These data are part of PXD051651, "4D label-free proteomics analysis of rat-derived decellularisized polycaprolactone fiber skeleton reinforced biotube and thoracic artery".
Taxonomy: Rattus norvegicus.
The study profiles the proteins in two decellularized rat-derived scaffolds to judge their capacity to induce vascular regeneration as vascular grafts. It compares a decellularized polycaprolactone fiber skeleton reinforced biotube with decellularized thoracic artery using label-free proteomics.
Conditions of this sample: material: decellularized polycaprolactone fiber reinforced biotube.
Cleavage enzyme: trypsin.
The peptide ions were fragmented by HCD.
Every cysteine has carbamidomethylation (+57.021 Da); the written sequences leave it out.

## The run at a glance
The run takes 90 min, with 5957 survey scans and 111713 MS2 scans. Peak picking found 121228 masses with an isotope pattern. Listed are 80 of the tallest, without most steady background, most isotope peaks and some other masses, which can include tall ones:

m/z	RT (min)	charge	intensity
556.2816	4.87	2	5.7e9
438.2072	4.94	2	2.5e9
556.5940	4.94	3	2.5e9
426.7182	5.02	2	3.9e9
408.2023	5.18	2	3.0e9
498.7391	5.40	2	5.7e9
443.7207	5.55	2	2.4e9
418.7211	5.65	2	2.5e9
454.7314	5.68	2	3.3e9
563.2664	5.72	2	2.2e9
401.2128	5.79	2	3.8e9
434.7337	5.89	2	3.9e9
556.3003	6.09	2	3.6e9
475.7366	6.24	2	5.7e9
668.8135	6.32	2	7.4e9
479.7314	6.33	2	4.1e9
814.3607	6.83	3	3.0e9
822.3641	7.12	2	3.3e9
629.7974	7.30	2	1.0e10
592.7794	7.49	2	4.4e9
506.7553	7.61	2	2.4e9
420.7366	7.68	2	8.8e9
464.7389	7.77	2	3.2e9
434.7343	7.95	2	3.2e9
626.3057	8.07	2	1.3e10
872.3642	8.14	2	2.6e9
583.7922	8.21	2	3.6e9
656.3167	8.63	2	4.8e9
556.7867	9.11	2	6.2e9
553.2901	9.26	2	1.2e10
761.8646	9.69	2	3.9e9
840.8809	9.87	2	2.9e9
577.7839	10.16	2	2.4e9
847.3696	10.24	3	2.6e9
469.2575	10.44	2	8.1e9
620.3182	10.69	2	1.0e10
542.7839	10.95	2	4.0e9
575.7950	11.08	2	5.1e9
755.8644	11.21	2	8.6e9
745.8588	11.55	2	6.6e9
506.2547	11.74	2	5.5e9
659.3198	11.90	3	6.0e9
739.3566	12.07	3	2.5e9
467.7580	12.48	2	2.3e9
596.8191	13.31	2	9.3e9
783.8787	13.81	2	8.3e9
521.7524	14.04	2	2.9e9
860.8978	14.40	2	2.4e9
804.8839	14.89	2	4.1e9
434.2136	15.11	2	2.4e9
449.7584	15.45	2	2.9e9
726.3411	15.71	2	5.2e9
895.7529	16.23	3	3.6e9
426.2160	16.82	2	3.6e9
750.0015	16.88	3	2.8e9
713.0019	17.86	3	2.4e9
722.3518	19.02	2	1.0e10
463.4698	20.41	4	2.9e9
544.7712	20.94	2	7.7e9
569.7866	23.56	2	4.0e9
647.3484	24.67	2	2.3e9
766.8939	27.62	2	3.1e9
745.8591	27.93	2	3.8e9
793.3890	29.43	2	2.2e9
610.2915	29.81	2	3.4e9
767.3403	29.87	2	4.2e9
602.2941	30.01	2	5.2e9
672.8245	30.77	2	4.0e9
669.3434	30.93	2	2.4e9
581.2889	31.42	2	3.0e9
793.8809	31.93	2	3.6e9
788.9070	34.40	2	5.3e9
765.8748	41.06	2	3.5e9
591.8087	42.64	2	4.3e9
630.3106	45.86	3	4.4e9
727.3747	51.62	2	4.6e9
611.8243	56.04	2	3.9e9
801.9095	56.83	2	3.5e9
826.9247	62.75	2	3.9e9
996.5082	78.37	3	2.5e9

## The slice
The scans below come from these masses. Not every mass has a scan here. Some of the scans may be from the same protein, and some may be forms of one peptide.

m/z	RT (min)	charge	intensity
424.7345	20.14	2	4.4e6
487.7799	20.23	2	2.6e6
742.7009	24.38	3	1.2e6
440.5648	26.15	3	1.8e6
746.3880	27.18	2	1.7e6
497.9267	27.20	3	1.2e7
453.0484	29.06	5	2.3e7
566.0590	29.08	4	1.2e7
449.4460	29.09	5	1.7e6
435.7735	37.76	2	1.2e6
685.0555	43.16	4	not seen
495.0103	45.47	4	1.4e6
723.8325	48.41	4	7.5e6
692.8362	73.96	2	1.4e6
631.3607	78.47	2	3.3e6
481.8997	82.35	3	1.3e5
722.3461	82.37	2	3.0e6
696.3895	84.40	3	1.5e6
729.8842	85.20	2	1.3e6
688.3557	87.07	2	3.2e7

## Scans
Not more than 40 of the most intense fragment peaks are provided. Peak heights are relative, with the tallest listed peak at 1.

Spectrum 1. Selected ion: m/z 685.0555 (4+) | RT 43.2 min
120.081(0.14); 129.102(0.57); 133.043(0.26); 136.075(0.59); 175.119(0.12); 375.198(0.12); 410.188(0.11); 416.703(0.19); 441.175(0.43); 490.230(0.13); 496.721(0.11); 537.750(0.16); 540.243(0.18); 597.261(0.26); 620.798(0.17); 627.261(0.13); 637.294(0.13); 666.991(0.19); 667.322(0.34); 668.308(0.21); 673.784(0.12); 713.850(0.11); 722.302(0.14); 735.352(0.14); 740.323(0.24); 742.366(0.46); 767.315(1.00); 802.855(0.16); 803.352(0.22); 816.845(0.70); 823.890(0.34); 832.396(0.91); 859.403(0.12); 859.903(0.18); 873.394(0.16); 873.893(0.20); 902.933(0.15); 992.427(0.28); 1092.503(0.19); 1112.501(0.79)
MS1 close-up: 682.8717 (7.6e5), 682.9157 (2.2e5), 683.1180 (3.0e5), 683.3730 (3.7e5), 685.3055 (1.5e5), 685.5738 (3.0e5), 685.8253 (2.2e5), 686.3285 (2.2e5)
Rank 1: KPPD[Dehydrated]AGGCVHGDGDMGVLCPTGCELR
Certainty: 0.10
Close rivals: KPPDAGGCVHGDGD[Dehydrated]MGVLCPTGCELR (0.10); KPPDAGGCVHGD[Dehydrated]GDMGVLCPTGCELR (0.10)
The site of the modification is ambiguous.
Source protein: Fibrinogen beta chain (Fgb, P14480), if the peptide is right
Peak annotations under the best match:
  175.119 y(1)
  735.352 y(6)
  832.396 y(7)
  416.703 y(7)^2+
  992.427 y(8)
  496.721 y(8)^2+
  767.315 b(16)^2+
  816.845 b(17)^2+
  873.394 b(18)^2+
  133.043 C(cam) immonium
  873.893 b(18)^2+ iso1

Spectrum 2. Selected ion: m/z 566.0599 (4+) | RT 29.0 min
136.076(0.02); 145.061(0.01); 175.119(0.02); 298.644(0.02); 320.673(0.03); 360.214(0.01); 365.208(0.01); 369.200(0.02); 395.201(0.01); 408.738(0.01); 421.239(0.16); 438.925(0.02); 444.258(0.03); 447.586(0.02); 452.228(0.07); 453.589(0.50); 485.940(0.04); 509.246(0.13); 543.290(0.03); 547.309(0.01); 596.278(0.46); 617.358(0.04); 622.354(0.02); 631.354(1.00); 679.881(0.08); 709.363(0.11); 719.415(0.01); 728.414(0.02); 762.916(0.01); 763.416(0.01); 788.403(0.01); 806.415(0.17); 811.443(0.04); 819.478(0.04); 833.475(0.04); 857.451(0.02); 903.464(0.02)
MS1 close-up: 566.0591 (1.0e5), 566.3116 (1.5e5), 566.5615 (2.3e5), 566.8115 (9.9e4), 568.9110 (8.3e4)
Rank 1: RKEEPPSLRPAPPPISGGGYR
Certainty: 0.99
Source protein: Fibrinogen beta chain (Fgb, P14480)
Peak annotations:
  175.119 y(1)
  395.201 y(3)
  452.228 y(4)
  509.246 y(5)
  596.278 y(6)
  298.644 y(6)^2+
  709.363 y(7)
  806.415 y(8)
  903.464 y(9)
  762.916 y(15)^2+
  811.443 y(16)^2+
  543.290 b(4)
  320.673 b(5)^2+
  369.200 b(6)^2+
  547.309 b(9)^2+
  365.208 b(9)^3+
  631.354 b(11)^2+
  421.239 b(11)^3+
  679.881 b(12)^2+
  453.589 b(12)^3+
  728.414 b(13)^2+
  485.940 b(13)^3+
  833.475 b(15)^2+
  788.403 y(8)-H2O
  622.354 b(11)-H2O^2+
  145.061 internal SG
  136.076 Y immonium
  763.416 y(15)^2+ iso1

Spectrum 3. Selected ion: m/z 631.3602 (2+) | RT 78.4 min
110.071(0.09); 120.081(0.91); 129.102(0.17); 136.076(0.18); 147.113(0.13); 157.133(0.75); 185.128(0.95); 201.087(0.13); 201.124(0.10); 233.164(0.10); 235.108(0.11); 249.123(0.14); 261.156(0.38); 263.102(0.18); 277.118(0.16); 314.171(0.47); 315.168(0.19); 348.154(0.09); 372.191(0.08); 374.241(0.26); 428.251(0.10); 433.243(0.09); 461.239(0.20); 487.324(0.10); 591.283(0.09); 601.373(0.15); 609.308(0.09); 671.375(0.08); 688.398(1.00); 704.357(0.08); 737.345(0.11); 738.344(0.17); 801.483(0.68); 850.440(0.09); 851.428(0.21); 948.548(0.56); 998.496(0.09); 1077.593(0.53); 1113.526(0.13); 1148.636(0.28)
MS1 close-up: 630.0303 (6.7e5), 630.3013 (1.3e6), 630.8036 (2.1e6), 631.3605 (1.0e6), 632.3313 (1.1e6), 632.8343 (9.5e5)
Rank 1: LAEFISNILNK
Certainty: 0.99
Source protein: RT1-DMb (RT1-DMb, Q95575)
Peak annotations:
  147.113 y(1)
  261.156 y(2)
  374.241 y(3)
  487.324 y(4)
  688.398 y(6)
  801.483 y(7)
  948.548 y(8)
  1077.593 y(9)
  1148.636 y(10)
  185.128 b(2)
  314.171 b(3)
  461.239 b(4)
  129.102 y(1)-H2O
  671.375 y(6)-NH3
  157.133 a(2)
  433.243 a(4)
  201.087 internal AE
  201.124 internal IS
  249.123 internal EF-CO
  277.118 internal EF
  315.168 internal ISN
  348.154 internal AEF
  428.251 internal ISNI
  120.081 F immonium

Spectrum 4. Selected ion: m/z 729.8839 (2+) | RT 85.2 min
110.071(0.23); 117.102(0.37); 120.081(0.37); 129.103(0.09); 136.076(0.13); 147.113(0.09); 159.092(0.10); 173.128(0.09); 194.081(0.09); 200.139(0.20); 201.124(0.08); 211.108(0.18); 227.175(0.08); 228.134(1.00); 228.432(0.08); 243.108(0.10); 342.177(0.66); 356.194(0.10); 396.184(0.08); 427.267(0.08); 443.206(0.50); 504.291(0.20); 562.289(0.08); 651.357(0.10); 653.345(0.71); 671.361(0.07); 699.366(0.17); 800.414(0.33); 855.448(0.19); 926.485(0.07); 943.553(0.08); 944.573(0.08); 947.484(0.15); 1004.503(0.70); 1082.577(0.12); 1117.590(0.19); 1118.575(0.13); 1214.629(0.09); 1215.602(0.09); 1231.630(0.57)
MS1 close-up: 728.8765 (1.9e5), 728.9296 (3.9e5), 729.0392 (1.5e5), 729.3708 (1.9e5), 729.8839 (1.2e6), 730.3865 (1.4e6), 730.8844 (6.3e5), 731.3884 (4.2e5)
Rank 1: VQNLGFFPIHGVM
Certainty: 0.99
Source protein: Integrin subunit alpha 11 (Itga11, A0ABK0L7D9)
Peak annotations:
  443.206 y(4)
  653.345 y(6)
  800.414 y(7)
  947.484 y(8)
  1004.503 y(9)
  1117.590 y(10)
  1231.630 y(11)
  228.134 b(2)
  342.177 b(3)
  211.108 b(2)-NH3
  200.139 a(2)
  243.108 internal QN
  356.194 internal QNL
  504.291 internal PIHGV
  110.071 H immonium
  120.081 F immonium

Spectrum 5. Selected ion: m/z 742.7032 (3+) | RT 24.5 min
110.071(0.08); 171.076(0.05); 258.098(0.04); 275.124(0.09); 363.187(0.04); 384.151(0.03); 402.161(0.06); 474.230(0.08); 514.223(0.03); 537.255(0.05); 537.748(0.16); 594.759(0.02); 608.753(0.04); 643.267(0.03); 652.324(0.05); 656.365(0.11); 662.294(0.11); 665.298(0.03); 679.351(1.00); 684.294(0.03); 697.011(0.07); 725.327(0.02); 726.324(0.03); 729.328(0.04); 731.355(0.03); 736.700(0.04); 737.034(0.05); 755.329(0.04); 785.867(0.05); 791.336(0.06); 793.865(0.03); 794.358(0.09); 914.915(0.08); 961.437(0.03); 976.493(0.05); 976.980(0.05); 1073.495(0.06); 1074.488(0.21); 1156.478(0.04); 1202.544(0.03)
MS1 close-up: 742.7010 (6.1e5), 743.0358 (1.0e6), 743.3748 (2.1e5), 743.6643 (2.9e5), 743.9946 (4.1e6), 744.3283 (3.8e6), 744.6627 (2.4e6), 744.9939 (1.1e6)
Rank 1: HHSDGSVSQSGHLQLPPVTDK
Certainty: 0.90
Source protein: TAP binding protein (Tapbp, A0ABK0LGP5)
Peak annotations:
  363.187 y(3)
  656.365 y(6)
  976.493 y(19)^2+
  697.011 y(20)^3+
  275.124 b(2)
  608.753 b(12)^2+
  665.298 b(13)^2+
  729.328 b(14)^2+
  785.867 b(15)^2+
  736.700 parent-H2O^3+
  737.034 parent-NH3^3+
  110.071 H immonium

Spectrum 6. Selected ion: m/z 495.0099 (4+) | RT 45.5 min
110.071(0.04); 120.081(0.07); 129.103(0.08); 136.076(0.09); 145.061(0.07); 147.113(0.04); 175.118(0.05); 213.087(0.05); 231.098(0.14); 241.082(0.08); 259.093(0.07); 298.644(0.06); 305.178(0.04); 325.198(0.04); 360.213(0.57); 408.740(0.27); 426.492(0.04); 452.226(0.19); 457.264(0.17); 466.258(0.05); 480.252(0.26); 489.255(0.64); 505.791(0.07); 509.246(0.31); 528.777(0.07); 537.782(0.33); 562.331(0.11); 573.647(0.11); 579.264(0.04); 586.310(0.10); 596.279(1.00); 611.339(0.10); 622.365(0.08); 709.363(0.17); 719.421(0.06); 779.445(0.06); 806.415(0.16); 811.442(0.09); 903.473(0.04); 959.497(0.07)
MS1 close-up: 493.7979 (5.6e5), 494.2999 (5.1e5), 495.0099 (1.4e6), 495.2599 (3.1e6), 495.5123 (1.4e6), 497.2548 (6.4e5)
Against scan 2, the neutral mass is about 284.20 Da lighter. The peaks in common include that scan's y(4), y(5), y(6), y(6)^2+, y(7), y(8), y(9) and y(16)^2+. Moved by the same mass, divided by the ion's charge: that scan's b(4) to 259.093 (b(2) here), b(11)^2+ to 489.255 (b(9)^2+ here), b(12)^2+ to 537.782 (b(10)^2+ here), b(13)^2+ to 586.310 (b(11)^2+ here).
Rank 1: EEPPSLRPAPPPISGGGYR
Certainty: 0.99
Source protein: Fibrinogen beta chain (Fgb, P14480)
Peak annotations:
  175.118 y(1)
  452.226 y(4)
  509.246 y(5)
  596.279 y(6)
  298.644 y(6)^2+
  709.363 y(7)
  806.415 y(8)
  903.473 y(9)
  811.442 y(16)^2+
  573.647 y(17)^3+
  259.093 b(2)
  489.255 b(9)^2+
  537.782 b(10)^2+
  586.310 b(11)^2+
  241.082 b(2)-H2O
  959.497 b(9)-H2O
  480.252 b(9)-H2O^2+
  528.777 b(10)-H2O^2+
  231.098 a(2)
  145.061 internal SG
  325.198 internal RPA
  622.365 internal PSLRPA
  136.076 Y immonium

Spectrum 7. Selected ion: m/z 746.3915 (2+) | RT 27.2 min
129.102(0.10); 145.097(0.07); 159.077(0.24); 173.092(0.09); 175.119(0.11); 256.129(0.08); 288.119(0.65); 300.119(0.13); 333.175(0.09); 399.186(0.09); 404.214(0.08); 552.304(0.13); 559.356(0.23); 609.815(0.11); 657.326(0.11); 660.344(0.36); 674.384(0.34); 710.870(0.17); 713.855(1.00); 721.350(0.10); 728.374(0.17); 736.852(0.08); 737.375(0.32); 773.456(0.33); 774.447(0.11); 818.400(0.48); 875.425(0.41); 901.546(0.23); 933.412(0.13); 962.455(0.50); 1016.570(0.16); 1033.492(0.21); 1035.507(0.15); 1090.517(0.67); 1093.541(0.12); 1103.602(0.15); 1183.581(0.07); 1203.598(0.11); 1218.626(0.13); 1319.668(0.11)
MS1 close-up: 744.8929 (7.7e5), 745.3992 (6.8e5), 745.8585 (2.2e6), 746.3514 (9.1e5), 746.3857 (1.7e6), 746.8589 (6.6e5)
Rank 1: ATTDSDKVDLSIAR
Certainty: 0.90
Source protein: Fibrinogen beta chain (Fgb, P14480)
Peak annotations:
  175.119 y(1)
  559.356 y(5)
  674.384 y(6)
  773.456 y(7)
  901.546 y(8)
  1016.570 y(9)
  1103.602 y(10)
  552.304 y(10)^2+
  1218.626 y(11)
  609.815 y(11)^2+
  1319.668 y(12)
  660.344 y(12)^2+
  710.870 y(13)^2+
  173.092 b(2)
  818.400 b(8)
  933.412 b(9)
  256.129 b(3)-H2O
  145.097 a(2)
  737.375 parent-H2O^2+

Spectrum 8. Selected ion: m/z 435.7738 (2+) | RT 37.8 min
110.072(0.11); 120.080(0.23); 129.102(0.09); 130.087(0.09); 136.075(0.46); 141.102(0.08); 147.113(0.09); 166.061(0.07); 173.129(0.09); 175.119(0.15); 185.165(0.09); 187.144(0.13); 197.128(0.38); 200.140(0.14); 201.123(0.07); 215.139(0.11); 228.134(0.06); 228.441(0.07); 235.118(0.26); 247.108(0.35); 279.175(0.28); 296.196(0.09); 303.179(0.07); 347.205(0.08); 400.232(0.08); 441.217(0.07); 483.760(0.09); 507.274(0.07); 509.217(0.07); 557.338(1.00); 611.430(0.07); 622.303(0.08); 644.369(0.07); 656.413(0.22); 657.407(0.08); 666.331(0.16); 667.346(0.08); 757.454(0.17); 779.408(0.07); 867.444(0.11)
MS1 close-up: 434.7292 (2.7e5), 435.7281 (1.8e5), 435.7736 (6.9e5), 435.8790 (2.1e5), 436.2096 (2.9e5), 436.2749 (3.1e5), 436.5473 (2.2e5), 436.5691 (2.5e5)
Rank 1: ITVPIATR
Certainty: 0.95
Source protein: Integrin subunit alpha 11 (Itga11, A0ABK0L7D9)
Peak annotations:
  175.119 y(1)
  347.205 y(3)
  557.338 y(5)
  279.175 y(5)^2+
  656.413 y(6)
  757.454 y(7)
  215.139 b(2)
  197.128 b(2)-H2O
  296.196 b(3)-H2O
  187.144 a(2)
  173.129 internal TV-CO
  201.123 internal TV

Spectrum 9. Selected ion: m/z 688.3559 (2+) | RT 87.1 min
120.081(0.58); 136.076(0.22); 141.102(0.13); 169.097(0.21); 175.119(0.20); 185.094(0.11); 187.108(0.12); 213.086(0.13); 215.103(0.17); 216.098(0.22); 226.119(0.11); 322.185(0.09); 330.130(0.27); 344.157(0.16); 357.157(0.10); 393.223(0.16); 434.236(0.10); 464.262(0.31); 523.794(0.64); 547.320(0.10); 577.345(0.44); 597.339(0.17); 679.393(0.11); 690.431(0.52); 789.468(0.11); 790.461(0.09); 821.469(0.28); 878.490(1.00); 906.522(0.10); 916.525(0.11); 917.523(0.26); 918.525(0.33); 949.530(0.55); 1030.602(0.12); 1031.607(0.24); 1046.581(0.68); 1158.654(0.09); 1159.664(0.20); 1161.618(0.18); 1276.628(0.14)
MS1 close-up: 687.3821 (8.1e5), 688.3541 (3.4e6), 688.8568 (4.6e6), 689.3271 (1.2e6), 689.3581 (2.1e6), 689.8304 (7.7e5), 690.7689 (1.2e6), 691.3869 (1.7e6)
Rank 1: VDDPAGMLLAAFR
Certainty: 0.99
Source protein: TAP binding protein (Tapbp, A0ABK0LGP5)
Peak annotations:
  175.119 y(1)
  322.185 y(2)
  393.223 y(3)
  464.262 y(4)
  577.345 y(5)
  690.431 y(6)
  821.469 y(7)
  878.490 y(8)
  949.530 y(9)
  1046.581 y(10)
  523.794 y(10)^2+
  1161.618 y(11)
  1276.628 y(12)
  215.103 b(2)
  330.130 b(3)
  187.108 a(2)
  141.102 internal PA-CO
  169.097 internal PA
  185.094 internal DP-CO
  213.086 internal DP
  226.119 internal PAG
  357.157 internal PAGM
  120.081 F immonium

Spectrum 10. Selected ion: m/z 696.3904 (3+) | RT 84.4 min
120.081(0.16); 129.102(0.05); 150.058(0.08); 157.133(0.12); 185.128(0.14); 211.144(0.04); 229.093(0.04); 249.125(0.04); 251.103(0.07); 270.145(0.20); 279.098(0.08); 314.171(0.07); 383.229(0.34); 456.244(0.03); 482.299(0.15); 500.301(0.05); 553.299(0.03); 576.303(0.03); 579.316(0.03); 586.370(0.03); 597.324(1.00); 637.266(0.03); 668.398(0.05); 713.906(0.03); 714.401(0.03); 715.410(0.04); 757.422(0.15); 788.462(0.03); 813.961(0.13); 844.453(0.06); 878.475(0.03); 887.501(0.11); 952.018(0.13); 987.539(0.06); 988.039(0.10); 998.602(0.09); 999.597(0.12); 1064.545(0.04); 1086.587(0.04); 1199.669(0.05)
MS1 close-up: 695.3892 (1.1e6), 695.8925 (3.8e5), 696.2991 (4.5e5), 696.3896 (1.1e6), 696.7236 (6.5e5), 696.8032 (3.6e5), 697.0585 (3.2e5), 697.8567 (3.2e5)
Compared with scan 3, the neutral mass is about 825.44 Da heavier. Recurring here: that scan's b(2) and b(3). Moved by the same mass: that scan's y(2) to 1086.587 (y(9) here), y(3) to 1199.669 (y(10) here).
Rank 1: LAEFISNILNKEEGLIQR
Certainty: 0.99
Source protein: RT1-DMb (RT1-DMb, Q95575)
Peak annotations:
  586.370 y(5)
  715.410 y(6)
  844.453 y(7)
  1086.587 y(9)
  1199.669 y(10)
  713.906 y(12)^2+
  757.422 y(13)^2+
  813.961 y(14)^2+
  887.501 y(15)^2+
  952.018 y(16)^2+
  987.539 y(17)^2+
  185.128 b(2)
  314.171 b(3)
  157.133 a(2)
  120.081 F immonium
  714.401 y(12)^2+ iso1
  988.039 y(17)^2+ iso1

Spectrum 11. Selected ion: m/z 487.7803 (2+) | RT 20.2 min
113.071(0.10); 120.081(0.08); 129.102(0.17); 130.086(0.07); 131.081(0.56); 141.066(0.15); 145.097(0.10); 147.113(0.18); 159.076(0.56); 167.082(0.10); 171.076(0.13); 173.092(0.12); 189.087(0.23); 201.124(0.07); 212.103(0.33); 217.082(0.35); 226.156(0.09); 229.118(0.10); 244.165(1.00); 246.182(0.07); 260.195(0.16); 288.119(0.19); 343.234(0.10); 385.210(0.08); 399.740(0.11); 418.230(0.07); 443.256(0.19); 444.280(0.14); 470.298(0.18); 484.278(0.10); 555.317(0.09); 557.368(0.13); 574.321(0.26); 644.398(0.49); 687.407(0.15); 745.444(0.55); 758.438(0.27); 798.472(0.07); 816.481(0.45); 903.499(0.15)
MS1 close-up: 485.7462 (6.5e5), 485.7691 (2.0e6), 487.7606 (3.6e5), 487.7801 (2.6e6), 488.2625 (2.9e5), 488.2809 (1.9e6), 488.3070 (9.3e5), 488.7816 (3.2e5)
Rank 1: ASATSLTVPK
Certainty: 0.99
Source protein: TAP binding protein (Tapbp, A0ABK0LGP5)
Peak annotations:
  147.113 y(1)
  244.165 y(2)
  343.234 y(3)
  444.280 y(4)
  557.368 y(5)
  644.398 y(6)
  745.444 y(7)
  816.481 y(8)
  159.076 b(2)
  129.102 y(1)-H2O
  130.086 y(1)-NH3
  226.156 y(2)-H2O
  798.472 y(8)-H2O
  399.740 y(8)-H2O^2+
  443.256 y(9)-H2O^2+
  141.066 b(2)-H2O
  212.103 b(3)-H2O
  131.081 a(2)
  145.097 internal AT-CO
  171.076 internal TS-H2O
  173.092 internal AT
  189.087 internal TS
  201.124 internal SL

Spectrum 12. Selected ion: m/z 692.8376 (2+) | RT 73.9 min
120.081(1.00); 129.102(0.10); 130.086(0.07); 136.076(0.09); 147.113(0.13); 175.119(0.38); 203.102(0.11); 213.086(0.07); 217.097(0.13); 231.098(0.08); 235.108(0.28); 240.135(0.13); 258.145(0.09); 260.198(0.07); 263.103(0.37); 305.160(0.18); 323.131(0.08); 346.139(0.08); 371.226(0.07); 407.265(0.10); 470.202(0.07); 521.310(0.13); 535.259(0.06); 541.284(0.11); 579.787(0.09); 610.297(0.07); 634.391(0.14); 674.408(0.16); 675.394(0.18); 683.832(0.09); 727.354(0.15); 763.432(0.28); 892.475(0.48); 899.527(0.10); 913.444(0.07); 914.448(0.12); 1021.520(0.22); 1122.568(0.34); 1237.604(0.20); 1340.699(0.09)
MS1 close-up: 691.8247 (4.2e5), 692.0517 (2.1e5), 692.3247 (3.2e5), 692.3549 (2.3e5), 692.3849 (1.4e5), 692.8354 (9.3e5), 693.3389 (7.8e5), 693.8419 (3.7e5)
Rank 1: FDTEEELNFLK
Certainty: 0.99
Source protein: C-type lectin domain family 2 member D2 (Clec2d2, A4KWA5) (or a close relative)
Peak annotations:
  147.113 y(1)
  260.198 y(2)
  407.265 y(3)
  521.310 y(4)
  634.391 y(5)
  763.432 y(6)
  892.475 y(7)
  1021.520 y(8)
  1122.568 y(9)
  1237.604 y(10)
  263.103 b(2)
  129.102 y(1)-H2O
  130.086 y(1)-NH3
  610.297 y(10)-H2O^2+
  346.139 b(3)-H2O
  235.108 a(2)
  683.832 parent-H2O^2+
  203.102 internal TE-CO
  213.086 internal TE-H2O
  231.098 internal TE
  120.081 F immonium

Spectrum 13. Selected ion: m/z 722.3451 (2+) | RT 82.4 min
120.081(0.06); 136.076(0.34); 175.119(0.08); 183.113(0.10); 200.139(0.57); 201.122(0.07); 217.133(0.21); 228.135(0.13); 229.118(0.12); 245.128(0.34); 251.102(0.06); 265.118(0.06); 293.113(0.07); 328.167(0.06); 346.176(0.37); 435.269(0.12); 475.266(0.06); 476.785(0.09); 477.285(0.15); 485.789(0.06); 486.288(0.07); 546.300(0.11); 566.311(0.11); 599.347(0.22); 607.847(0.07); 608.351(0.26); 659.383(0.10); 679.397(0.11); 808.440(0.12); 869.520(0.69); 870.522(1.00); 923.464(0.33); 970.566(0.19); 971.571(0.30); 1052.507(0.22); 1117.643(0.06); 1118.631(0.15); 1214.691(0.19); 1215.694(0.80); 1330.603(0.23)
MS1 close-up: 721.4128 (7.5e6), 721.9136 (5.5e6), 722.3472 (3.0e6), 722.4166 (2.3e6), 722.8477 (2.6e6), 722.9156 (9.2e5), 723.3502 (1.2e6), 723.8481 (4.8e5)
Rank 1: IDYEDELMFLR
Certainty: 0.99
Source protein: Killer cell lectin-like receptor subfamily A, member 12-like (Ly49si2, A0A0G2K9Z9)
Peak annotations:
  175.119 y(1)
  435.269 y(3)
  566.311 y(4)
  679.397 y(5)
  808.440 y(6)
  923.464 y(7)
  1052.507 y(8)
  1330.603 y(10)
  229.118 b(2)
  201.122 a(2)
  120.081 F immonium
  136.076 Y immonium
Probable co-eluting peptide: NLPFTPILASVNR [z=2] - b(2) 228.135, y(5) 546.300, y(6) 659.383, y(8) 869.520, y(9) 970.566, y(10) 1117.643, y(11) 1214.691

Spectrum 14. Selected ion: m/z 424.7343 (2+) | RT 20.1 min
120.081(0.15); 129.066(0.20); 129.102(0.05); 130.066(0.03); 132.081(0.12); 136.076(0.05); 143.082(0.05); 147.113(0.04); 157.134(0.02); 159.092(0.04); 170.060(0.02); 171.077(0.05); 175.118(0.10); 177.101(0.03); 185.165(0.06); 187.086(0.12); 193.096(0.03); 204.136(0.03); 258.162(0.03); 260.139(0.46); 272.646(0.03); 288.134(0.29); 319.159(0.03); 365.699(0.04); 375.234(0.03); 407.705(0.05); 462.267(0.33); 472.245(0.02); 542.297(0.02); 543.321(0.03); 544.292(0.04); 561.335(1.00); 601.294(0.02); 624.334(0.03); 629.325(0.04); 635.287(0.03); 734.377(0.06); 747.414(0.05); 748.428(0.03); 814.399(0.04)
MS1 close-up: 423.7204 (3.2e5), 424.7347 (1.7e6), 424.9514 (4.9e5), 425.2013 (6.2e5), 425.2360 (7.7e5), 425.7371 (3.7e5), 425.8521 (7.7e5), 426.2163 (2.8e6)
Rank 1: TWVSTVR
Certainty: 0.98
Source protein: TAP binding protein (Tapbp, A0ABK0LGP5)
Peak annotations:
  175.118 y(1)
  375.234 y(3)
  462.267 y(4)
  561.335 y(5)
  747.414 y(6)
  288.134 b(2)
  543.321 y(5)-H2O
  365.699 y(6)-NH3^2+
  260.139 a(2)
  159.092 W immonium

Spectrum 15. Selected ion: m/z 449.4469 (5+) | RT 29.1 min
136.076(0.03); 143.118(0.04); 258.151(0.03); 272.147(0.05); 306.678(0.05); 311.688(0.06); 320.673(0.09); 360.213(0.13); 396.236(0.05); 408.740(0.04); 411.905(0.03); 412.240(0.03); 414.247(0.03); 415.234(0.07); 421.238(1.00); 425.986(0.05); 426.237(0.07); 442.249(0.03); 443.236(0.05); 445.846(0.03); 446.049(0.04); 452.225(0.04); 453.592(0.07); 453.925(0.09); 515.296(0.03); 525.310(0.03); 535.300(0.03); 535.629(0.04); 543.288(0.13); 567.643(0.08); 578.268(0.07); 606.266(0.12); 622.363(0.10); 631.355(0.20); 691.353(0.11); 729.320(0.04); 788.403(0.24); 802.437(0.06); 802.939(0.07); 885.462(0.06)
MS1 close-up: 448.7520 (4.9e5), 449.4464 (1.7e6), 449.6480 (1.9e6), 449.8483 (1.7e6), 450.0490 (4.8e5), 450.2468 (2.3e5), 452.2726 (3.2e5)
Rank 1: RKEEPPSLRPAPPPIS[Dehydrated]GGGYR
Certainty: 0.40
Source protein: Fibrinogen beta chain (Fgb, P14480), if the peptide is right
Peak annotations:
  452.225 y(4)
  578.268 y(6)
  691.353 y(7)
  788.403 y(8)
  885.462 y(9)
  443.236 y(9)^2+
  802.437 y(16)^2+
  535.300 y(16)^3+
  567.643 y(17)^3+
  414.247 b(3)
  543.288 b(4)
  272.147 b(4)^2+
  320.673 b(5)^2+
  631.355 b(11)^2+
  421.238 b(11)^3+
  453.592 b(12)^3+
  396.236 b(3)-H2O
  515.296 a(4)
  445.846 parent-H2O^5+
  446.049 parent-NH3^5+
  622.363 internal PSLRPA
  136.076 Y immonium
  453.925 b(12)^3+ iso1
  802.939 y(16)^2+ iso1

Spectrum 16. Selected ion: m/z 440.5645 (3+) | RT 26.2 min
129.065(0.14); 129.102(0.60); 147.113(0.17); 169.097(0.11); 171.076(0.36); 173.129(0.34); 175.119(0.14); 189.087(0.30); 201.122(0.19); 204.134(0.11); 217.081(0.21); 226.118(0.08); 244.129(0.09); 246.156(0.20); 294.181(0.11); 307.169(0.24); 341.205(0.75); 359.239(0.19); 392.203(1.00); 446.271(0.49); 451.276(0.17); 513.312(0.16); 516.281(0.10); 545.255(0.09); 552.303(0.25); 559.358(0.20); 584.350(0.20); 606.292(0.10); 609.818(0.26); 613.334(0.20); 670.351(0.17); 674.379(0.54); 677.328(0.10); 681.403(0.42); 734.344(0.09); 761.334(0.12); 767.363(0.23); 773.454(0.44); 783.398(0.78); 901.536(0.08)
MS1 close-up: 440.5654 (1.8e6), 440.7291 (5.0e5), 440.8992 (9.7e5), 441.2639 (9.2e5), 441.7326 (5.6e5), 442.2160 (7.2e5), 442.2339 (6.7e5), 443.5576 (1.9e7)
Compared with scan 7, the neutral mass is about 172.10 Da lighter. The peaks in common include scan 7's y(1), y(5), y(6), y(7), y(8), y(10)^2+ and y(11)^2+.
Rank 1: TDSDKVDLSIAR
Certainty: 0.99
Source protein: Fibrinogen beta chain (Fgb, P14480)
Peak annotations:
  175.119 y(1)
  246.156 y(2)
  359.239 y(3)
  446.271 y(4)
  559.358 y(5)
  674.379 y(6)
  773.454 y(7)
  901.536 y(8)
  451.276 y(8)^2+
  552.303 y(10)^2+
  609.818 y(11)^2+
  217.081 b(2)
  761.334 b(7)
  189.087 a(2)

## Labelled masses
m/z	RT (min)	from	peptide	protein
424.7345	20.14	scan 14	TWVSTVR	Tapbp
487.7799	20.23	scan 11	ASATSLTVPK	Tapbp
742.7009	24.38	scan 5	HHSDGSVSQSGHLQLPPVTDK	Tapbp
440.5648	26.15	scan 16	TDSDKVDLSIAR	Fgb
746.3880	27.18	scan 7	ATTDSDKVDLSIAR	Fgb
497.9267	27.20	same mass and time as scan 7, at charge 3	ATTDSDKVDLSIAR	Fgb
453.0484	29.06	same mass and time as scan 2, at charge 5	RKEEPPSLRPAPPPISGGGYR	Fgb
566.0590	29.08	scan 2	RKEEPPSLRPAPPPISGGGYR	Fgb
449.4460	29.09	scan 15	RKEEPPSLRPAPPPIS[Dehydrated]GGGYR (only a guess)	Fgb, if the peptide is right
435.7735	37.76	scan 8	ITVPIATR	Itga11
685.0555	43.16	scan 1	KPPD[Dehydrated]AGGCVHGDGDMGVLCPTGCELR (only a guess)	Fgb, if the peptide is right
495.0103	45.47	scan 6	EEPPSLRPAPPPISGGGYR	Fgb
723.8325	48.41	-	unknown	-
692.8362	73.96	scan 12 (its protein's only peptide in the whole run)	FDTEEELNFLK	Clec2d2 (or a close relative) (rests on one peptide)
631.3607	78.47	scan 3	LAEFISNILNK	RT1-DMb
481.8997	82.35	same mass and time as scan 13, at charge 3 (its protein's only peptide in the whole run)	IDYEDELMFLR	Ly49si2 (rests on one peptide)
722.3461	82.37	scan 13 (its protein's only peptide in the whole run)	IDYEDELMFLR	Ly49si2 (rests on one peptide)
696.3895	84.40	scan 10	LAEFISNILNKEEGLIQR	RT1-DMb
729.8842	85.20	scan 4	VQNLGFFPIHGVM	Itga11
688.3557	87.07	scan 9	VDDPAGMLLAAFR	Tapbp

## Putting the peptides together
- Scans 2, 6, 7 and 16: 4 peptides of Fibrinogen beta chain (Fgb, P14480). These scans cover residues 19-32 and 40-60 of its 479 residues. Scans 1 and 15 may belong here too.
- Scans 3 and 10: 2 peptides of RT1-DMb (RT1-DMb, Q95575). These scans cover residues 72-89 of its 261 residues.
- Scans 4 and 8: 2 peptides of Integrin subunit alpha 11 (Itga11, A0ABK0L7D9). These scans cover residues 1090-1102 and 1105-1112 of its 1286 residues.
- Scans 5, 9, 11 and 14: 4 peptides of TAP binding protein (Tapbp, A0ABK0LGP5). These scans cover residues 120-132, 400-427 and 500-509 of its 515 residues.